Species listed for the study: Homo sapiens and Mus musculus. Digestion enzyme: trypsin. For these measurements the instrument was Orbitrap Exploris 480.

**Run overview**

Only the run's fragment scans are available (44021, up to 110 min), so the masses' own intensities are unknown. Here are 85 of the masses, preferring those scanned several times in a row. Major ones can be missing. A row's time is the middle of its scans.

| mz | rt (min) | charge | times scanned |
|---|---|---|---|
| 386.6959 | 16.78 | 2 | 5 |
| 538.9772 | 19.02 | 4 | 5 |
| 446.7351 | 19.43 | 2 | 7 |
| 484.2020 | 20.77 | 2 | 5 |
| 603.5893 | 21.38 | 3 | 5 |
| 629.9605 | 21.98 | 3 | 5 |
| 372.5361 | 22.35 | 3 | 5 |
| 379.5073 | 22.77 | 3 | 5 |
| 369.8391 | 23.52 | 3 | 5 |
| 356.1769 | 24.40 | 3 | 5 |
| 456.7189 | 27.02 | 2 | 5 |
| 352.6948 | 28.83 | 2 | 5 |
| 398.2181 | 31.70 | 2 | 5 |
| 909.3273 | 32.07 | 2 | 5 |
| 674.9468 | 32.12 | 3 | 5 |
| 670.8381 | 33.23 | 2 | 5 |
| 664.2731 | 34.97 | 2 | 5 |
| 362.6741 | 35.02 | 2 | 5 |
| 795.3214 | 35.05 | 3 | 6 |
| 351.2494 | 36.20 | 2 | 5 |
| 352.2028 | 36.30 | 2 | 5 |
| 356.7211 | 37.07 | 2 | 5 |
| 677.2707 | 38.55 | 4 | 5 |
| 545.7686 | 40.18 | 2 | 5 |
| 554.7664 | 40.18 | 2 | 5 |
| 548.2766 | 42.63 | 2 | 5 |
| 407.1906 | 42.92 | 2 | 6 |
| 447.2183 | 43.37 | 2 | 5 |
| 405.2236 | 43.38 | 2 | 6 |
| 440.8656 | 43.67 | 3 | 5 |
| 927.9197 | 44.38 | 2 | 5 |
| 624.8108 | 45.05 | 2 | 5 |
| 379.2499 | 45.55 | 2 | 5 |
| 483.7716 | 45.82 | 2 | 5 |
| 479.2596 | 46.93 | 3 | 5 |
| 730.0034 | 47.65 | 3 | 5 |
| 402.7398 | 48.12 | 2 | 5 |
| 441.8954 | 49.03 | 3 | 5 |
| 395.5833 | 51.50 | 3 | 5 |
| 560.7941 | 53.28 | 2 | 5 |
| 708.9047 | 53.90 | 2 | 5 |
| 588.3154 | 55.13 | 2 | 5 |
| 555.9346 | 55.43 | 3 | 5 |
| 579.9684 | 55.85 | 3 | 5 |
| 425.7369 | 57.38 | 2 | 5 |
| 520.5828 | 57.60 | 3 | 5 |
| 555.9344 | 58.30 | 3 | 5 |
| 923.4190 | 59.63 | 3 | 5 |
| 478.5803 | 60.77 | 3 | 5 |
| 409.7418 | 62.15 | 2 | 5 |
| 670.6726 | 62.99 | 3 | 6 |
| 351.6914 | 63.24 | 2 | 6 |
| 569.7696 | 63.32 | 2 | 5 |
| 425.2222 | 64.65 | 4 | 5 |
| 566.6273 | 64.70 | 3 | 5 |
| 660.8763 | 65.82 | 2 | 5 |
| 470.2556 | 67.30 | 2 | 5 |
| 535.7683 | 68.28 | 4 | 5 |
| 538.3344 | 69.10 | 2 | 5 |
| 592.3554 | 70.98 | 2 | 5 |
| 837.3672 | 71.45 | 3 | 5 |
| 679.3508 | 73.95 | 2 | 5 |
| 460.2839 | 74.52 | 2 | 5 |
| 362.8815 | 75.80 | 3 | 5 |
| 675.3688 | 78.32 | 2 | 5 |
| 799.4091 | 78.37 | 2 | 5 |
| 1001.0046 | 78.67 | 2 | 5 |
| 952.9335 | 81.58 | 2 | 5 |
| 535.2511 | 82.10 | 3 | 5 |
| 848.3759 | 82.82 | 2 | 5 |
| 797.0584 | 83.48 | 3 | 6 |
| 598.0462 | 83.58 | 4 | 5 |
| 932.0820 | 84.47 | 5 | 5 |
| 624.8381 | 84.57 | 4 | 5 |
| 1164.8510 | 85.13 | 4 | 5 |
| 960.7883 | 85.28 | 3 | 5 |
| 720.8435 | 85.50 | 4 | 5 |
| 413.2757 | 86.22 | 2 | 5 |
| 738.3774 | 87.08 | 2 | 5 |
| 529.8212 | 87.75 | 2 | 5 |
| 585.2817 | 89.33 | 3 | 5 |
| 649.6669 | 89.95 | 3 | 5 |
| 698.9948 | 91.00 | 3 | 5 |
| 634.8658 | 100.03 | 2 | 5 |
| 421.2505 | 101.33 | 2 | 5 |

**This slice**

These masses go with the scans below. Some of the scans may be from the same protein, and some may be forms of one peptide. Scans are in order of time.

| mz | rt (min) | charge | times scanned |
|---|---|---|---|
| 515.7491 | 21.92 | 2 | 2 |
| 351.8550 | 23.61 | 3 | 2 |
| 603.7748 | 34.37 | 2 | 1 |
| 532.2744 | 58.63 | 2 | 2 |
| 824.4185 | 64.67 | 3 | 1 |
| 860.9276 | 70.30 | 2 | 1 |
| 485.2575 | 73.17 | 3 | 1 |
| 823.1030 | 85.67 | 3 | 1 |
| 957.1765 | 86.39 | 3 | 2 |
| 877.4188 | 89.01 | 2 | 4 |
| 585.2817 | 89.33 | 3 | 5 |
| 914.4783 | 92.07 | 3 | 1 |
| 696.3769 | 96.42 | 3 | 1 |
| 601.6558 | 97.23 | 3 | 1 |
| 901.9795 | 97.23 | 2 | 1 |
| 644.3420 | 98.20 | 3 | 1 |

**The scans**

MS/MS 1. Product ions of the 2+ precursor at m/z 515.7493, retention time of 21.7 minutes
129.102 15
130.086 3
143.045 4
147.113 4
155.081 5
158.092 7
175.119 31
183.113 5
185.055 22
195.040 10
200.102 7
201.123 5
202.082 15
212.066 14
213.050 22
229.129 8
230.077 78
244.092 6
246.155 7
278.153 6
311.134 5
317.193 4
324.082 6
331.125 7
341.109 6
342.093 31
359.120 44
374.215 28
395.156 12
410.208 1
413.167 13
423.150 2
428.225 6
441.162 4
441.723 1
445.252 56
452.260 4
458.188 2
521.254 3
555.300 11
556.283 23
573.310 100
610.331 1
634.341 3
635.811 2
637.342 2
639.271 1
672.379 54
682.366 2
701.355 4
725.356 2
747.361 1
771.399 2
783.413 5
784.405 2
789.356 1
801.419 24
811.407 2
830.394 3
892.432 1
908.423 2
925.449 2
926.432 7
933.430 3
What each peak is: 573.310 (y6), 230.077 (b2), 445.252 (y5), 672.379 (y7), 359.120 (b3), 175.119 (y1), 342.093 (b3-17), 374.215 (y4), 801.419 (y8), 556.283 (y6-17), 213.050 (b2-17), 202.082 (a2), 212.066 (b2-18), 229.129 (y2-17), 158.092 (y1-17), 331.125 (a3), 246.155 (y2), 200.102 (internal QA), 244.092 (internal NE), 428.225 (y5-17), 341.109 (b3-18), 783.413 (y8-18), 317.193 (y3), 441.162 (b4-17), 458.188 (b4), 639.271 (b6-18)
Sequence: DNEVQAGAAR - 0.99

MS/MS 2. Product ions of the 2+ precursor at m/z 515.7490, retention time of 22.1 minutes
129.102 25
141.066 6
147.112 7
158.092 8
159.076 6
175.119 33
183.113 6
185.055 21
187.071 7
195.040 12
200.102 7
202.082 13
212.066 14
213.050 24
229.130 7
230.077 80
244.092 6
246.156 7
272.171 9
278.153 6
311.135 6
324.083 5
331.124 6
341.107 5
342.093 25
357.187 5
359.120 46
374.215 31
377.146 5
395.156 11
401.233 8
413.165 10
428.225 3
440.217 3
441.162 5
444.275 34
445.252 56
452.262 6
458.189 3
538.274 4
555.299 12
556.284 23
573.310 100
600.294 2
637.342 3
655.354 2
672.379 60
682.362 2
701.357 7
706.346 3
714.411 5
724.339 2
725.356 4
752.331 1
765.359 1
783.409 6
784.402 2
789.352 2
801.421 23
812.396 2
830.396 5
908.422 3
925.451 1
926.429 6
Same precursor as scan 1 and at about the same time. Recurring here: scan 1's b4, y1, y2, y4, y5, y6, y7 and y8.
What each peak is: 573.310 (y6), 230.077 (b2), 672.379 (y7), 445.252 (y5), 359.120 (b3), 175.119 (y1), 374.215 (y4), 342.093 (b3-17), 213.050 (b2-17), 556.284 (y6-17), 801.421 (y8), 212.066 (b2-18), 202.082 (a2), 158.092 (y1-17), 246.156 (y2), 229.130 (y2-17), 200.102 (internal QA), 244.092 (internal NE), 331.124 (a3), 783.409 (y8-18), 341.107 (b3-18), 441.162 (b4-17), 357.187 (y4-17), 428.225 (y5-17), 458.189 (b4), 655.354 (y7-17)
Sequence: DNEVQAGAAR - 0.99

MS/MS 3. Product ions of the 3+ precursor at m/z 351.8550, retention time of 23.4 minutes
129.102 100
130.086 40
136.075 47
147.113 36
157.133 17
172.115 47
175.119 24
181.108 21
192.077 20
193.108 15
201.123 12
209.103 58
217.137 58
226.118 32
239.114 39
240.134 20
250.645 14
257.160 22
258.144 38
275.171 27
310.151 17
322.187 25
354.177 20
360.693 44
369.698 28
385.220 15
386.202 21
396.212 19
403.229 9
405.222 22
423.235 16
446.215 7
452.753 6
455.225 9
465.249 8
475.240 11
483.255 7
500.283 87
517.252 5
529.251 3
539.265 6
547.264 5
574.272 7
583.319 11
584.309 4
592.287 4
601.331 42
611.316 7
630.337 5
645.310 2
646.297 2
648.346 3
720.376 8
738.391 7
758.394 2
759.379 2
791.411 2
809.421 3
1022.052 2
What each peak is: 129.102 (y1-18), 500.283 (y4), 217.137 (a2), 209.103 (internal AH), 360.693 (y6-18^2), 601.331 (y5), 130.086 (y1-17), 239.114 (internal HT), 258.144 (y2-17), 147.113 (y1), 226.118 (internal PQ), 369.698 (y6^2), 275.171 (y2), 322.187 (internal LAH), 257.160 (y2-18), 386.202 (y3-17), 181.108 (internal AH-28), 354.177 (internal PQQ), 396.212 (y7-18^2), 310.151 (internal AHT), 423.235 (internal LAHT), 385.220 (y3-18), 250.645 (y4^2), 583.319 (y5-18), 455.225 (internal TPQQ), 403.229 (y3), 720.376 (y6-18), 738.391 (y6), 483.255 (y4-17), 452.753 (y8-18^2), 584.309 (y5-17), 809.421 (y7), 791.411 (y7-18)
Sequence: MLAHTPQQK - 0.99

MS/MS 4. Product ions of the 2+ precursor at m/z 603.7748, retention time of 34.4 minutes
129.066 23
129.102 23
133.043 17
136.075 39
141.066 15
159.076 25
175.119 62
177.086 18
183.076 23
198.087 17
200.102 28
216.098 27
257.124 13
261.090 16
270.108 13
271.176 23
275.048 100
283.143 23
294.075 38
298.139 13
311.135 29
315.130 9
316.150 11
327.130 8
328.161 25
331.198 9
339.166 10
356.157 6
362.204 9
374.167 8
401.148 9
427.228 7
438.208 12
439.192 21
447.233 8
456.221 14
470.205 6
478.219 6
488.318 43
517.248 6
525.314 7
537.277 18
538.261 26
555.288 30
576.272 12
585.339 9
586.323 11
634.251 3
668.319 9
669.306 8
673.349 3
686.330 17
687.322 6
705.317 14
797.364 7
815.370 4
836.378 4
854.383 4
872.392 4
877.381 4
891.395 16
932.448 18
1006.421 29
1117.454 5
What each peak is: 555.288 (b5), 311.135 (b3-17), 200.102 (b2), 216.098 (y3-18), 538.261 (b5-17), 159.076 (y2-18), 328.161 (b3), 183.076 (b2-17), 439.192 (b4-17), 537.277 (b5-18), 177.086 (y2), 686.330 (b6), 456.221 (b4), 438.208 (b4-18), 668.319 (b6-18), 374.167 (y5-18), 669.306 (b6-17), 427.228 (internal AQQV), 797.364 (b7-18), 872.392 (b8), 815.370 (b7), 854.383 (b8-18), 634.251 (y7-18)
Sequence: QAQQVMEGTGAS - 0.99
Probably mixed in: AQDWEENASR (2+, m/z 603.26): 175.119 (y1), 315.130 (b3), 447.233 (y4), 576.272 (y5), 705.317 (y6), 891.395 (y7), 1006.421 (y8)

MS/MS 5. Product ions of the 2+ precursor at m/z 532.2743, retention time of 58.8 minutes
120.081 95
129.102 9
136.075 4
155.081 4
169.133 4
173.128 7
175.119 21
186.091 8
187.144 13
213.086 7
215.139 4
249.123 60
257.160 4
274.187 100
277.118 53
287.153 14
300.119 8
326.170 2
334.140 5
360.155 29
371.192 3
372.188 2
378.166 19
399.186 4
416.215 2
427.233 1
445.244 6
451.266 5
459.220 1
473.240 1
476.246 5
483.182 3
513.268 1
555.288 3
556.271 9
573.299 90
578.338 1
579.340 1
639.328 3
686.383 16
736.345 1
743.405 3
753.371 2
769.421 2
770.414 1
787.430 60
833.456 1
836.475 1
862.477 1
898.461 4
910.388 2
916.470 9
What each peak is: 274.187 (y2), 120.081 (F immonium), 573.299 (y5), 249.123 (a2), 787.430 (y7), 277.118 (b2), 360.155 (b3-18), 175.119 (y1), 378.166 (b3), 686.383 (y6), 287.153 (y5^2), 187.144 (internal TL-28), 556.271 (y5-17), 916.470 (y8), 300.119 (internal PSD), 476.246 (y4), 215.139 (internal TL), 898.461 (y8-18), 399.186 (internal PSDV), 257.160 (y2-17), 555.288 (y5-18), 372.188 (y3-17), 769.421 (y7-18), 473.240 (b4-18), 459.220 (y4-17)
Sequence: FETLPSDVR - 0.99

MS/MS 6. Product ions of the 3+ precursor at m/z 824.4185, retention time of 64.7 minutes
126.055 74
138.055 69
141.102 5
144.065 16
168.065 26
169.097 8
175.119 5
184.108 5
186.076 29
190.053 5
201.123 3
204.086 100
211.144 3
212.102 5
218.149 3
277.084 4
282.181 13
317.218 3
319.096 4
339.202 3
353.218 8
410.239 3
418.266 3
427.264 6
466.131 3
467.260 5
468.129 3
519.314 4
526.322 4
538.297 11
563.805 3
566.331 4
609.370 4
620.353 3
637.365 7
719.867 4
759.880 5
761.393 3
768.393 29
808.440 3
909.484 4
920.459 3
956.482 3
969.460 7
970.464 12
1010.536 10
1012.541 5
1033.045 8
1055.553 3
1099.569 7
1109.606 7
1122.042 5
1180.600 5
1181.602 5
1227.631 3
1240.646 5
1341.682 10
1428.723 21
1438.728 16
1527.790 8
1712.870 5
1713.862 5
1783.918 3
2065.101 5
What each peak is: 204.086 (HexNAc), 138.055 (HexNAc fragment), 186.076 (HexNAc-H2O), 168.065 (HexNAc-2H2O), 1428.723 (y14), 144.065 (HexNAc fragment), 282.181 (b3), 538.297 (b6), 1341.682 (y13), 1010.536 (y10), 169.097 (b2), 1033.045 (Y0^2), 353.218 (b4), 1527.790 (y15), 637.365 (b7), 1109.606 (y11), 1713.862 (y17 13C), 141.102 (a2), 1240.646 (y12), 1712.870 (y17), 467.260 (internal PLAGQ), 909.484 (y9), 519.314 (y5), 609.370 (a7), 566.331 (internal PLAGQV), 218.149 (y2), 201.123 (y2-17), 808.440 (y8), 1055.553 (b11), 418.266 (y4), 1783.918 (y18), 339.202 (internal PLAG), 211.144 (internal PL), 317.218 (y3), 410.239 (b5), 956.482 (b10)
Sequence: APLAGQVSTMVTTSTTTTVAK + O-linked sugar of composition HexNAc2 (+406.159 Da) (site open) - 0.90

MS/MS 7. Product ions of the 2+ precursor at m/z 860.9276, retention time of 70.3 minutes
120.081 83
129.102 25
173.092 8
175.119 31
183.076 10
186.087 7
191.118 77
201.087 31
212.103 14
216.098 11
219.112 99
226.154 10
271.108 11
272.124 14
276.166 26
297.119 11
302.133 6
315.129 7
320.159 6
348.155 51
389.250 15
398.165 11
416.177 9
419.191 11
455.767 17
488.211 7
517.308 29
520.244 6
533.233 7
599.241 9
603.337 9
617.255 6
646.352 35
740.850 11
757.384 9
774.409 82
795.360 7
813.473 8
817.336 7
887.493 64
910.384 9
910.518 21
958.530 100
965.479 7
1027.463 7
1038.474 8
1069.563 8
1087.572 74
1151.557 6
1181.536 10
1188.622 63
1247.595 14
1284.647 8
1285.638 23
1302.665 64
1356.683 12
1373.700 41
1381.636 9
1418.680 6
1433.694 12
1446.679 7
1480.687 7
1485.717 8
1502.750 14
What each peak is: 958.530 (y8), 219.112 (b2), 120.081 (F immonium), 774.409 (y6), 191.118 (a2), 1087.572 (y9), 887.493 (y7), 1302.665 (y11), 1188.622 (y10), 348.155 (b3), 1373.700 (y12), 646.352 (y5), 201.087 (internal AE), 175.119 (y1), 517.308 (y4), 276.166 (y2), 1285.638 (y11-17), 389.250 (y3), 272.124 (internal AEA), 1502.750 (y13), 1356.683 (y12-17), 419.191 (b4), 216.098 (internal NT), 297.119 (internal EAN-18), 183.076 (internal AE-18), 416.177 (internal EANT), 757.384 (y6-17), 1069.563 (y9-18), 1485.717 (y13-17), 173.092 (internal AE-28), 1284.647 (y11-18), 817.336 (b8-17), 315.129 (internal EAN), 186.087 (internal AN), 533.233 (b5), 617.255 (b6-17), 320.159 (a3), 302.133 (internal TEA)
Sequence: FAEANTEAIQEQITR - 0.99

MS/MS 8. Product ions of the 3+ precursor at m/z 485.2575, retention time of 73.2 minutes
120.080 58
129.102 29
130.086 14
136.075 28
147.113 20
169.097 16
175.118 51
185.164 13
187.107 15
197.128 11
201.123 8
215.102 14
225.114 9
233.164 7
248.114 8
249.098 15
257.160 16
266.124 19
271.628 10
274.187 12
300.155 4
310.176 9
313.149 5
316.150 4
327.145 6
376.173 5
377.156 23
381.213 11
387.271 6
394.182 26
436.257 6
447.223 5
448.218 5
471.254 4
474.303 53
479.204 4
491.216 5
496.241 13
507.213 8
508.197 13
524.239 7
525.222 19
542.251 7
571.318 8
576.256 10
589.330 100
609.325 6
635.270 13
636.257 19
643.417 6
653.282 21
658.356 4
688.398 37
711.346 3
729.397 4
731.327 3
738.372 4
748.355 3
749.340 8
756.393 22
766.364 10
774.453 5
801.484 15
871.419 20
What each peak is: 589.330 (y5), 474.303 (y4), 175.118 (y1), 688.398 (y6), 394.182 (b3), 377.156 (b3-17), 653.282 (b5), 266.124 (b2), 525.222 (b4), 636.257 (b5-17), 257.160 (y2-17), 249.098 (b2-17), 187.107 (internal VD-28), 801.484 (y7), 215.102 (internal VD), 635.270 (b5-18), 508.197 (b4-17), 274.187 (y2), 766.364 (b6), 248.114 (b2-18), 507.213 (b4-18), 571.318 (y5-18), 201.123 (internal SI), 749.340 (b6-17), 387.271 (y3), 327.145 (b5^2), 376.173 (b3-18), 316.150 (internal DSI), 738.372 (a6), 748.355 (b6-18)
Sequence: QHQMQLVDSIVR - 0.99

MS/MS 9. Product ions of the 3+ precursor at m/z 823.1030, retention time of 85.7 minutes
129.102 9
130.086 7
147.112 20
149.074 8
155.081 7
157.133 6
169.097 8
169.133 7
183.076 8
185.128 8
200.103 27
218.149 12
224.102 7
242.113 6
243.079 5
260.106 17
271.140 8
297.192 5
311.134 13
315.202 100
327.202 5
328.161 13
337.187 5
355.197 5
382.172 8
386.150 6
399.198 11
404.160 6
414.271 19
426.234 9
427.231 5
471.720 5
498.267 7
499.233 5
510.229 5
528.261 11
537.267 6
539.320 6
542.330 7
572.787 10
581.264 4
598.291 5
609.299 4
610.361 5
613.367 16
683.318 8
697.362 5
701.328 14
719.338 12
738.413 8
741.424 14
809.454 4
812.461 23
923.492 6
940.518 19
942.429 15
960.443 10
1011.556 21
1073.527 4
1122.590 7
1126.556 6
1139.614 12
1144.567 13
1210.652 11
What each peak is: 315.202 (y3), 200.103 (internal AQ), 812.461 (y8), 1011.556 (y10), 147.112 (y1), 414.271 (y4), 940.518 (y9), 260.106 (b2), 613.367 (y6), 942.429 (b10-18), 741.424 (y7), 701.328 (b7-18), 1144.567 (b12), 328.161 (internal QAQ), 218.149 (y2), 719.338 (b7), 1139.614 (y11), 399.198 (internal AQAQ), 1210.652 (y12), 960.443 (b10), 129.102 (y1-18), 426.234 (internal PGSIA), 271.140 (internal AQA), 185.128 (internal IA), 169.097 (internal PA), 130.086 (y1-17), 1122.590 (y11-17), 542.330 (y5), 224.102 (internal PGS-18), 155.081 (internal PG), 404.160 (b4), 923.492 (y9-17), 242.113 (internal PGS), 1126.556 (b12-18), 539.320 (internal PGSIAL), 157.133 (internal IA-28), 386.150 (b4-18), 499.233 (b5-18), 243.079 (b2-17), 427.231 (internal QAQV), 297.192 (y3-18), 355.197 (internal PGSI), 1073.527 (b11)
Sequence: MQGSITTPGSIALAQAQAQAQVPAK - 0.99

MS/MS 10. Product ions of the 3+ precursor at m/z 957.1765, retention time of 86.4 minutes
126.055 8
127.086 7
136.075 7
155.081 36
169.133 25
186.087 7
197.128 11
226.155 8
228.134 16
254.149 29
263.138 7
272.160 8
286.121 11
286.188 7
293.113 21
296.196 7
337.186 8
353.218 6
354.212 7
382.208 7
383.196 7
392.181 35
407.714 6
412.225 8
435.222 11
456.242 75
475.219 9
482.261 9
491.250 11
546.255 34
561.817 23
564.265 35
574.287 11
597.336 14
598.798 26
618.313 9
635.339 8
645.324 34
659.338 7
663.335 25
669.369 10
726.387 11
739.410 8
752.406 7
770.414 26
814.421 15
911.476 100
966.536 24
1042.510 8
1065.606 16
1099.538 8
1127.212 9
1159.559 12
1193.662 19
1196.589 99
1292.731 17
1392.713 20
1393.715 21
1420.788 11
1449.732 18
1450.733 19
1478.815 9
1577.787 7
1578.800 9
What each peak is: 911.476 (y8), 1196.589 (y11), 456.242 (y8^2), 155.081 (internal GP), 254.149 (internal GPV), 598.798 (y11^2), 770.414 (b9), 169.133 (internal PV-28), 966.536 (b11), 561.817 (b13^2), 1393.715 (y13 13C), 1392.713 (y13), 1450.733 (y14 13C), 1193.662 (b14), 1449.732 (y14), 1292.731 (b15), 228.134 (internal VQ), 1065.606 (b12), 814.421 (y7), 597.336 (b14^2), 197.128 (internal PV), 1420.788 (b16), 286.121 (internal PGM), 669.369 (b8), 1578.800 (y15 13C), 1099.538 (y10), 1042.510 (y9), 739.410 (b17^2), 382.208 (internal VQGP), 286.188 (y2), 1577.787 (y15), 127.086 (internal GP-28), 752.406 (b9-18), 186.087 (internal QG), 296.196 (internal PVV), 353.218 (internal PVVG), 407.714 (y7^2)
Sequence: KAVQGGGATPVVGAVQGPVPGMPPMTQAPR(me) - 0.85 / another sequence or form - 0.15

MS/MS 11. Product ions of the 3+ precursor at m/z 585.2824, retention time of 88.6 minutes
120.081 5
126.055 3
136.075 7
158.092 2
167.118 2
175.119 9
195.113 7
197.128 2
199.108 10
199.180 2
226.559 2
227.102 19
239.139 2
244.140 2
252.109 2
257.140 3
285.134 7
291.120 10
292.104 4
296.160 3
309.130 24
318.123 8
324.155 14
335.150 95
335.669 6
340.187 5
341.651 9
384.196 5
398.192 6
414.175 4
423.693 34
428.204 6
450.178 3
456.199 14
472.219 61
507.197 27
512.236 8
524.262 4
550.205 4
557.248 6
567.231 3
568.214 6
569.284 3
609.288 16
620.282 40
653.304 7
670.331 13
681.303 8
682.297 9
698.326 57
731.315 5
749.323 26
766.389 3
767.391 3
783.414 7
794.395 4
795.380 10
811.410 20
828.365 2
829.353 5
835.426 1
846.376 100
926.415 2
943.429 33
What each peak is: 846.376 (y7), 335.150 (y2), 472.219 (y8^2), 698.326 (b6), 620.282 (y5), 423.693 (y7^2), 943.429 (y8), 507.197 (y4), 749.323 (y6), 309.130 (b3), 811.410 (b7), 227.102 (internal PE), 609.288 (internal PPELGD), 456.199 (b4), 324.155 (internal PPE), 670.331 (a6), 291.120 (b3-18), 199.108 (internal PE-28), 175.119 (y1), 681.303 (b6-17), 318.123 (y2-17), 512.236 (internal PELGD), 783.414 (a7), 195.113 (internal PP), 285.134 (internal HF), 568.214 (b5-17), 428.204 (a4), 829.353 (y7-17), 340.187 (internal PEL), 731.315 (y6-18), 120.081 (F immonium), 292.104 (b3-17), 414.175 (internal HFE), 257.140 (internal HF-28), 567.231 (b5-18), 450.178 (y3), 158.092 (y1-17), 252.109 (internal NH), 167.118 (internal PP-28), 828.365 (y7-18)
Sequence: GNHFEILPPELGDC(cam)R - 0.99

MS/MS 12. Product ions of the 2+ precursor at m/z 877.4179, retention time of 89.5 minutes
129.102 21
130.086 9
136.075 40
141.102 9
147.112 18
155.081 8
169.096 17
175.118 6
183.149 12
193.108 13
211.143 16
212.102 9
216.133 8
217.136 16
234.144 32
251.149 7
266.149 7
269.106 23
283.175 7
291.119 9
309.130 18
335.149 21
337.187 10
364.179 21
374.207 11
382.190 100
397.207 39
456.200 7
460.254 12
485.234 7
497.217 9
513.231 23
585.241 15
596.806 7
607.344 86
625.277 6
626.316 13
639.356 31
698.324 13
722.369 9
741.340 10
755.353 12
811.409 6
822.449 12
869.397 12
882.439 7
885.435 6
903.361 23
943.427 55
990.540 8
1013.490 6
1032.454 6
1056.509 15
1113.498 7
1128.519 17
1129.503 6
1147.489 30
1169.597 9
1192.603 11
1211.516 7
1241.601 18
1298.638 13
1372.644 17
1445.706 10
The same neutral mass as scan 11, in a different charge state. Shared peaks include scan 11's b3, b4, b6, b7, y1, y2 and y8.
What each peak is: 943.427 (y8), 397.207 (internal PELG), 335.149 (y2), 309.130 (b3), 585.241 (b5), 1056.509 (y9), 1298.638 (y11), 698.324 (b6), 1445.706 (y12), 1169.597 (y10), 291.119 (b3-18), 456.200 (b4), 811.409 (b7), 175.118 (y1)
Sequence: GNHFEILPPELGDC(cam)R - 0.99

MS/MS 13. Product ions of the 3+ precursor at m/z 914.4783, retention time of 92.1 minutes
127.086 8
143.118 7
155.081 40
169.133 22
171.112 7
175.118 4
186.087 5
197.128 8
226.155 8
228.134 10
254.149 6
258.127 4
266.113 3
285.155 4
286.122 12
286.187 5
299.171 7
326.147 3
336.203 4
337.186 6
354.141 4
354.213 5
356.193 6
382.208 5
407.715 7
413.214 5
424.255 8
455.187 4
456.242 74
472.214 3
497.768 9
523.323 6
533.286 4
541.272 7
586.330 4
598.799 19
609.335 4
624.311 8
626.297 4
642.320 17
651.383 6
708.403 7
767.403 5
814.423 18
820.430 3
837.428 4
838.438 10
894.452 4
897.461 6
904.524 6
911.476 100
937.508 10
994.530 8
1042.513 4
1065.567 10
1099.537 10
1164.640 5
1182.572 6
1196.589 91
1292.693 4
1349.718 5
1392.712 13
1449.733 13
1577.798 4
Relative to scan 10, the neutral mass is about 128.09 Da lighter. Shared peaks include scan 10's y8^2, y9, y10, y11, y11^2, y13, y14 and y15. Shifted by that mass: scan 10's b8 to 541.272 (b7 here), b9 to 642.320 (b8 here), b11 to 838.438 (b10 here), b12 to 937.508 (b11 here), b14 to 1065.567 (b13 here).
What each peak is: 911.476 (y8), 1196.589 (y11), 456.242 (y8^2), 155.081 (internal GP), 169.133 (internal PV-28), 598.799 (y11^2), 814.423 (y7), 642.320 (b8), 1449.733 (y14), 1392.712 (y13), 286.122 (internal PGM), 838.438 (b10), 1065.567 (b13), 228.134 (internal VQ), 1099.537 (y10), 937.508 (b11), 127.086 (internal GP-28), 197.128 (internal PV), 424.255 (internal PVVGA), 994.530 (b12), 624.311 (b8-18), 143.118 (a2), 299.171 (b3), 407.715 (y7^2), 541.272 (b7), 171.112 (b2), 254.149 (internal GPV), 523.323 (internal PVVGAV), 356.193 (b4), 413.214 (b5), 382.208 (internal VQGP), 1164.640 (b14), 286.187 (y2), 186.087 (internal QG), 1349.718 (b16), 586.330 (y5), 1042.513 (y9), 626.297 (internal PPMTQA), 894.452 (y8-17), 1577.798 (y15), 285.155 (y5-17^2), 1292.693 (b15), 820.430 (b10-18)
Sequence: AVQGGGATPVVGAVQGPVPGMPPMTQAPR(me) - 0.80 / another sequence or form - 0.20

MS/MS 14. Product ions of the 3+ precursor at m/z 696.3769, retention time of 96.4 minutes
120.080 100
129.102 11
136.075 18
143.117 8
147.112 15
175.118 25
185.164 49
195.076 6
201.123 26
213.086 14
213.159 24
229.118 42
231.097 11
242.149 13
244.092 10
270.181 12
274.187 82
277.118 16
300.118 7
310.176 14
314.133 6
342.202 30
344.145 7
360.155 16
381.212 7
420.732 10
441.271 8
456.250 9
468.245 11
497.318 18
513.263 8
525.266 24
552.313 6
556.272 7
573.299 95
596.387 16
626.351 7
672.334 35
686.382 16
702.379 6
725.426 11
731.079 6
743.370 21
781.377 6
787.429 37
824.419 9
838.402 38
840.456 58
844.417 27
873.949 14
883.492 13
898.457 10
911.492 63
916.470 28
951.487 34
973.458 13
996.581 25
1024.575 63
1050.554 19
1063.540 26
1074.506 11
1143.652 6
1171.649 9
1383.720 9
Relative to scan 5, the neutral mass is about 1023.57 Da heavier. Recurring here: scan 5's y1, y2, y5, y6, y7 and y8.
What each peak is: 120.080 (F immonium), 573.299 (y5), 274.187 (y2), 1024.575 (b10), 911.492 (b9), 840.456 (b8), 185.164 (internal LV-28), 229.118 (internal VE), 787.429 (y7), 916.470 (y8), 201.123 (internal VE-28), 1063.540 (y9), 175.118 (y1), 996.581 (a10), 213.159 (internal LV), 497.318 (b5), 596.387 (b6), 686.382 (y6), 277.118 (internal FE), 213.086 (internal ET-18), 242.149 (internal AGL), 883.492 (a9), 270.181 (internal GLV), 725.426 (b7), 231.097 (internal ET), 420.732 (b8^2), 898.457 (y8-18), 456.250 (b9^2), 1383.720 (b13-18), 1171.649 (b11), 441.271 (internal LVVE), 556.272 (y5-17), 300.118 (internal PSD), 344.145 (internal VED), 1143.652 (a11)
Sequence: RAGLVVEDALFETLPSDVR - 0.99

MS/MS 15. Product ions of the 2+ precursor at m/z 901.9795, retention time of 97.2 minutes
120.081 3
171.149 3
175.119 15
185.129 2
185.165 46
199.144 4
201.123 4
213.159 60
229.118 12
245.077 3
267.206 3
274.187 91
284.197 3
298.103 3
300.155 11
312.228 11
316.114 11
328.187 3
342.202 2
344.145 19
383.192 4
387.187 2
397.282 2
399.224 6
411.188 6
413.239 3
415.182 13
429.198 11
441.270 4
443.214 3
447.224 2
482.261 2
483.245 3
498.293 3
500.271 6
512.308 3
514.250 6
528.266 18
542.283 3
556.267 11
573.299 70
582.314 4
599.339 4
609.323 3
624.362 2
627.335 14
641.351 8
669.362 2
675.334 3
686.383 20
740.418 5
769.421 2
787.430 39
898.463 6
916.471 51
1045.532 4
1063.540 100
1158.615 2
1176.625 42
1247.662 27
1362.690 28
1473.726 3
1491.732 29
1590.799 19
Compared with scan 14, this peptide measures about 284.16 Da lighter. Recurring here: scan 14's y1, y2, y5, y6, y7, y8 and y9. Moved by the same mass: scan 14's b5 to 213.159 (b2 here), b6 to 312.228 (b3 here), b7 to 441.270 (b4 here), b9 to 627.335 (b6 here), b10 to 740.418 (b7 here).
What each peak is: 1063.540 (y9), 274.187 (y2), 573.299 (y5), 213.159 (b2), 916.471 (y8), 185.165 (a2), 1176.625 (y10), 787.430 (y7), 1491.732 (y13), 1362.690 (y12), 1247.662 (y11), 686.383 (y6), 1590.799 (y14), 344.145 (internal VED), 175.119 (y1), 627.335 (b6), 415.182 (internal VEDA), 229.118 (internal VE), 429.198 (internal EDAL), 300.155 (internal DAL), 312.228 (b3), 316.114 (internal EDA), 556.267 (y5-17), 399.224 (internal TLPS), 898.463 (y8-18), 740.418 (b7), 201.123 (internal VE-28), 599.339 (a6), 199.144 (internal VV), 1045.532 (y9-18), 441.270 (b4), 1473.726 (y13-18), 245.077 (internal ED), 171.149 (internal VV-28), 328.187 (internal VVE), 443.214 (internal VVED), 120.081 (F immonium), 609.323 (b6-18), 298.103 (internal EDA-18), 447.224 (internal DALF), 185.129 (internal AL), 769.421 (y7-18), 1158.615 (y10-18), 669.362 (y6-17)
Sequence: LVVEDALFETLPSDVR - 0.99

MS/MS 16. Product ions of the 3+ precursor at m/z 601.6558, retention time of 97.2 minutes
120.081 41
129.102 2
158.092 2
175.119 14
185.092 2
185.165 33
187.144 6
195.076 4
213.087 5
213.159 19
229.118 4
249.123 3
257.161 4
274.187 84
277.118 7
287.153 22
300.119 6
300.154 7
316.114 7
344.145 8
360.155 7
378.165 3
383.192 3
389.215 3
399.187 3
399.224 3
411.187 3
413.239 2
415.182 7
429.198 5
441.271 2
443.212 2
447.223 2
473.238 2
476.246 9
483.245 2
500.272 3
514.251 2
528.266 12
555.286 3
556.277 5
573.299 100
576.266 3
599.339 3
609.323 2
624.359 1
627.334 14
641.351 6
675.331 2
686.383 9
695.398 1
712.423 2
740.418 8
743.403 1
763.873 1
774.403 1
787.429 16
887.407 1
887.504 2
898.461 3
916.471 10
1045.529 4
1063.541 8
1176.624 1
Same neutral mass as scan 15, at another charge and at about the same time. Recurring here: that scan's y1, y2, y5, y6, y7, y8, y9 and y10.
What each peak is: 573.299 (y5), 274.187 (y2), 120.081 (F immonium), 185.165 (a2), 287.153 (y5^2), 213.159 (b2), 787.429 (y7), 175.119 (y1), 627.334 (b6), 916.471 (y8), 686.383 (y6), 476.246 (y4), 740.418 (b7), 344.145 (internal VED), 1063.541 (y9), 316.114 (internal EDA), 277.118 (internal FE), 300.154 (internal DAL), 360.155 (internal FET-18), 415.182 (internal VEDA), 300.119 (internal PSD), 429.198 (internal EDAL), 556.277 (y5-17), 229.118 (internal VE), 1045.529 (y9-18), 257.161 (y2-17), 898.461 (y8-18), 249.123 (internal FE-28), 399.187 (internal PSDV), 555.286 (y5-18), 389.215 (y3), 378.165 (internal FET), 599.339 (a6), 399.224 (internal TLPS), 158.092 (y1-17), 185.092 (internal PS), 441.271 (b4), 443.212 (internal VVED), 712.423 (a7), 609.323 (b6-18), 447.223 (internal DALF), 1176.624 (y10)
Sequence: LVVEDALFETLPSDVR - 0.99

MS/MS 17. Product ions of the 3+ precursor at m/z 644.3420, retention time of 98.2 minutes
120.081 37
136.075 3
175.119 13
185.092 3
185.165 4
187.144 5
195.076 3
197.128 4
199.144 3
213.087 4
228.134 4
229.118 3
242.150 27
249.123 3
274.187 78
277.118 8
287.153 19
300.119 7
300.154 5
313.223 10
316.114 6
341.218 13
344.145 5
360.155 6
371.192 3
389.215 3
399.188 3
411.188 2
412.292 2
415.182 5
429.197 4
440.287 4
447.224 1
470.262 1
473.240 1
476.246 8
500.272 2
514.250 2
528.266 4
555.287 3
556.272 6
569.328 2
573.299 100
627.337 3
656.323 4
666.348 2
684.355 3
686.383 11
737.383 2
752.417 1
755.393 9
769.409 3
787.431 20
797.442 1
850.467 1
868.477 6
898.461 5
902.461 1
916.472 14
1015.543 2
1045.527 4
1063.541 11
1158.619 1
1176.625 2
Compared with scan 16, the neutral mass is about 128.06 Da heavier. Recurring here: scan 16's y4, y5, y5^2, y6, y7, y8, y9 and y10. Moved by the same mass: scan 16's b2 to 341.218 (b4 here), b4 to 569.328 (b6 here), b6 to 755.393 (b8 here), b7 to 868.477 (b9 here).
What each peak is: 573.299 (y5), 274.187 (y2), 120.081 (F immonium), 242.150 (b3), 787.431 (y7), 287.153 (y5^2), 916.472 (y8), 175.119 (y1), 341.218 (b4), 1063.541 (y9), 686.383 (y6), 313.223 (a4), 755.393 (b8), 476.246 (y4), 277.118 (internal FE), 300.119 (internal PSD), 556.272 (y5-17), 868.477 (b9), 316.114 (internal EDA), 344.145 (internal VED), 415.182 (internal VEDA), 300.154 (internal DAL), 898.461 (y8-18), 1045.527 (y9-18), 440.287 (b5), 429.197 (internal EDAL), 249.123 (internal FE-28), 399.188 (internal PSDV), 684.355 (b7), 229.118 (internal VE), 389.215 (y3), 199.144 (internal VV), 185.092 (internal PS), 555.287 (y5-18), 737.383 (b8-18), 666.348 (b7-18), 1176.625 (y10), 412.292 (a5), 1015.543 (b10), 569.328 (b6), 447.224 (internal DALF), 850.467 (b9-18), 1158.619 (y10-18)
Sequence: AGLVVEDALFETLPSDVR - 0.99

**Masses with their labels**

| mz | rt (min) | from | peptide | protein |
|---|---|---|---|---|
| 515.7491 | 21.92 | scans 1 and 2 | DNEVQAGAAR | SNRPA |
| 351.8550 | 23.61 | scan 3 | MLAHTPQQK | CNOT1 |
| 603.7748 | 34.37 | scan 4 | QAQQVMEGTGAS | CNOT1 |
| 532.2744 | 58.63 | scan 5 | FETLPSDVR | LRRC8C |
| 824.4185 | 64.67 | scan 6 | APLAGQVSTMVTTSTTTTVAK and O-linked sugar of composition HexNAc2 (+406.159 Da), position not fixed by the fragments | CNOT1 |
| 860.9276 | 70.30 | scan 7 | FAEANTEAIQEQITR | CNOT1 |
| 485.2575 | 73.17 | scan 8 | QHQMQLVDSIVR | TPR |
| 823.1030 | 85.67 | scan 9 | MQGSITTPGSIALAQAQAQAQVPAK | CNOT1 |
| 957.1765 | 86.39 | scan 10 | KAVQGGGATPVVGAVQGPVPGMPPMTQAPR(me) | SNRPA |
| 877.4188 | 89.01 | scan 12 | GNHFEILPPELGDC(cam)R | LRRC8C |
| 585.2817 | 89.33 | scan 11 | GNHFEILPPELGDC(cam)R | LRRC8C |
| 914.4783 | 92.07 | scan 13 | AVQGGGATPVVGAVQGPVPGMPPMTQAPR(me) (uncertain) | SNRPA, if the peptide is right |
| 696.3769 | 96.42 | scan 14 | RAGLVVEDALFETLPSDVR | LRRC8C |
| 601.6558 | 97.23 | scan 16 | LVVEDALFETLPSDVR | LRRC8C |
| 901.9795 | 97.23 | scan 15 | LVVEDALFETLPSDVR | LRRC8C |
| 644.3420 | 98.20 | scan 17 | AGLVVEDALFETLPSDVR | LRRC8C |

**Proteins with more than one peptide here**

- Scans 1, 2 and 10: 2 peptides of U1 small nuclear ribonucleoprotein A (SNRPA, P09012). These scans cover residues 123-152 and 252-261 of its 282 residues. Scan 13 may belong here too.
- Scans 3, 4, 6, 7 and 9: 5 peptides of CCR4-NOT transcription complex subunit 1 (CNOT1, A5YKK6). These scans cover residues 1005-1050, 2051-2059, 2292-2306 and 2365-2376 of its 2376 residues.
- Scans 5, 11, 12, 14, 15, 16 and 17: 5 peptides of Volume-regulated anion channel subunit LRRC8C (LRRC8C, Q8TDW0). These scans cover residues 761-775 and 779-797 of its 803 residues.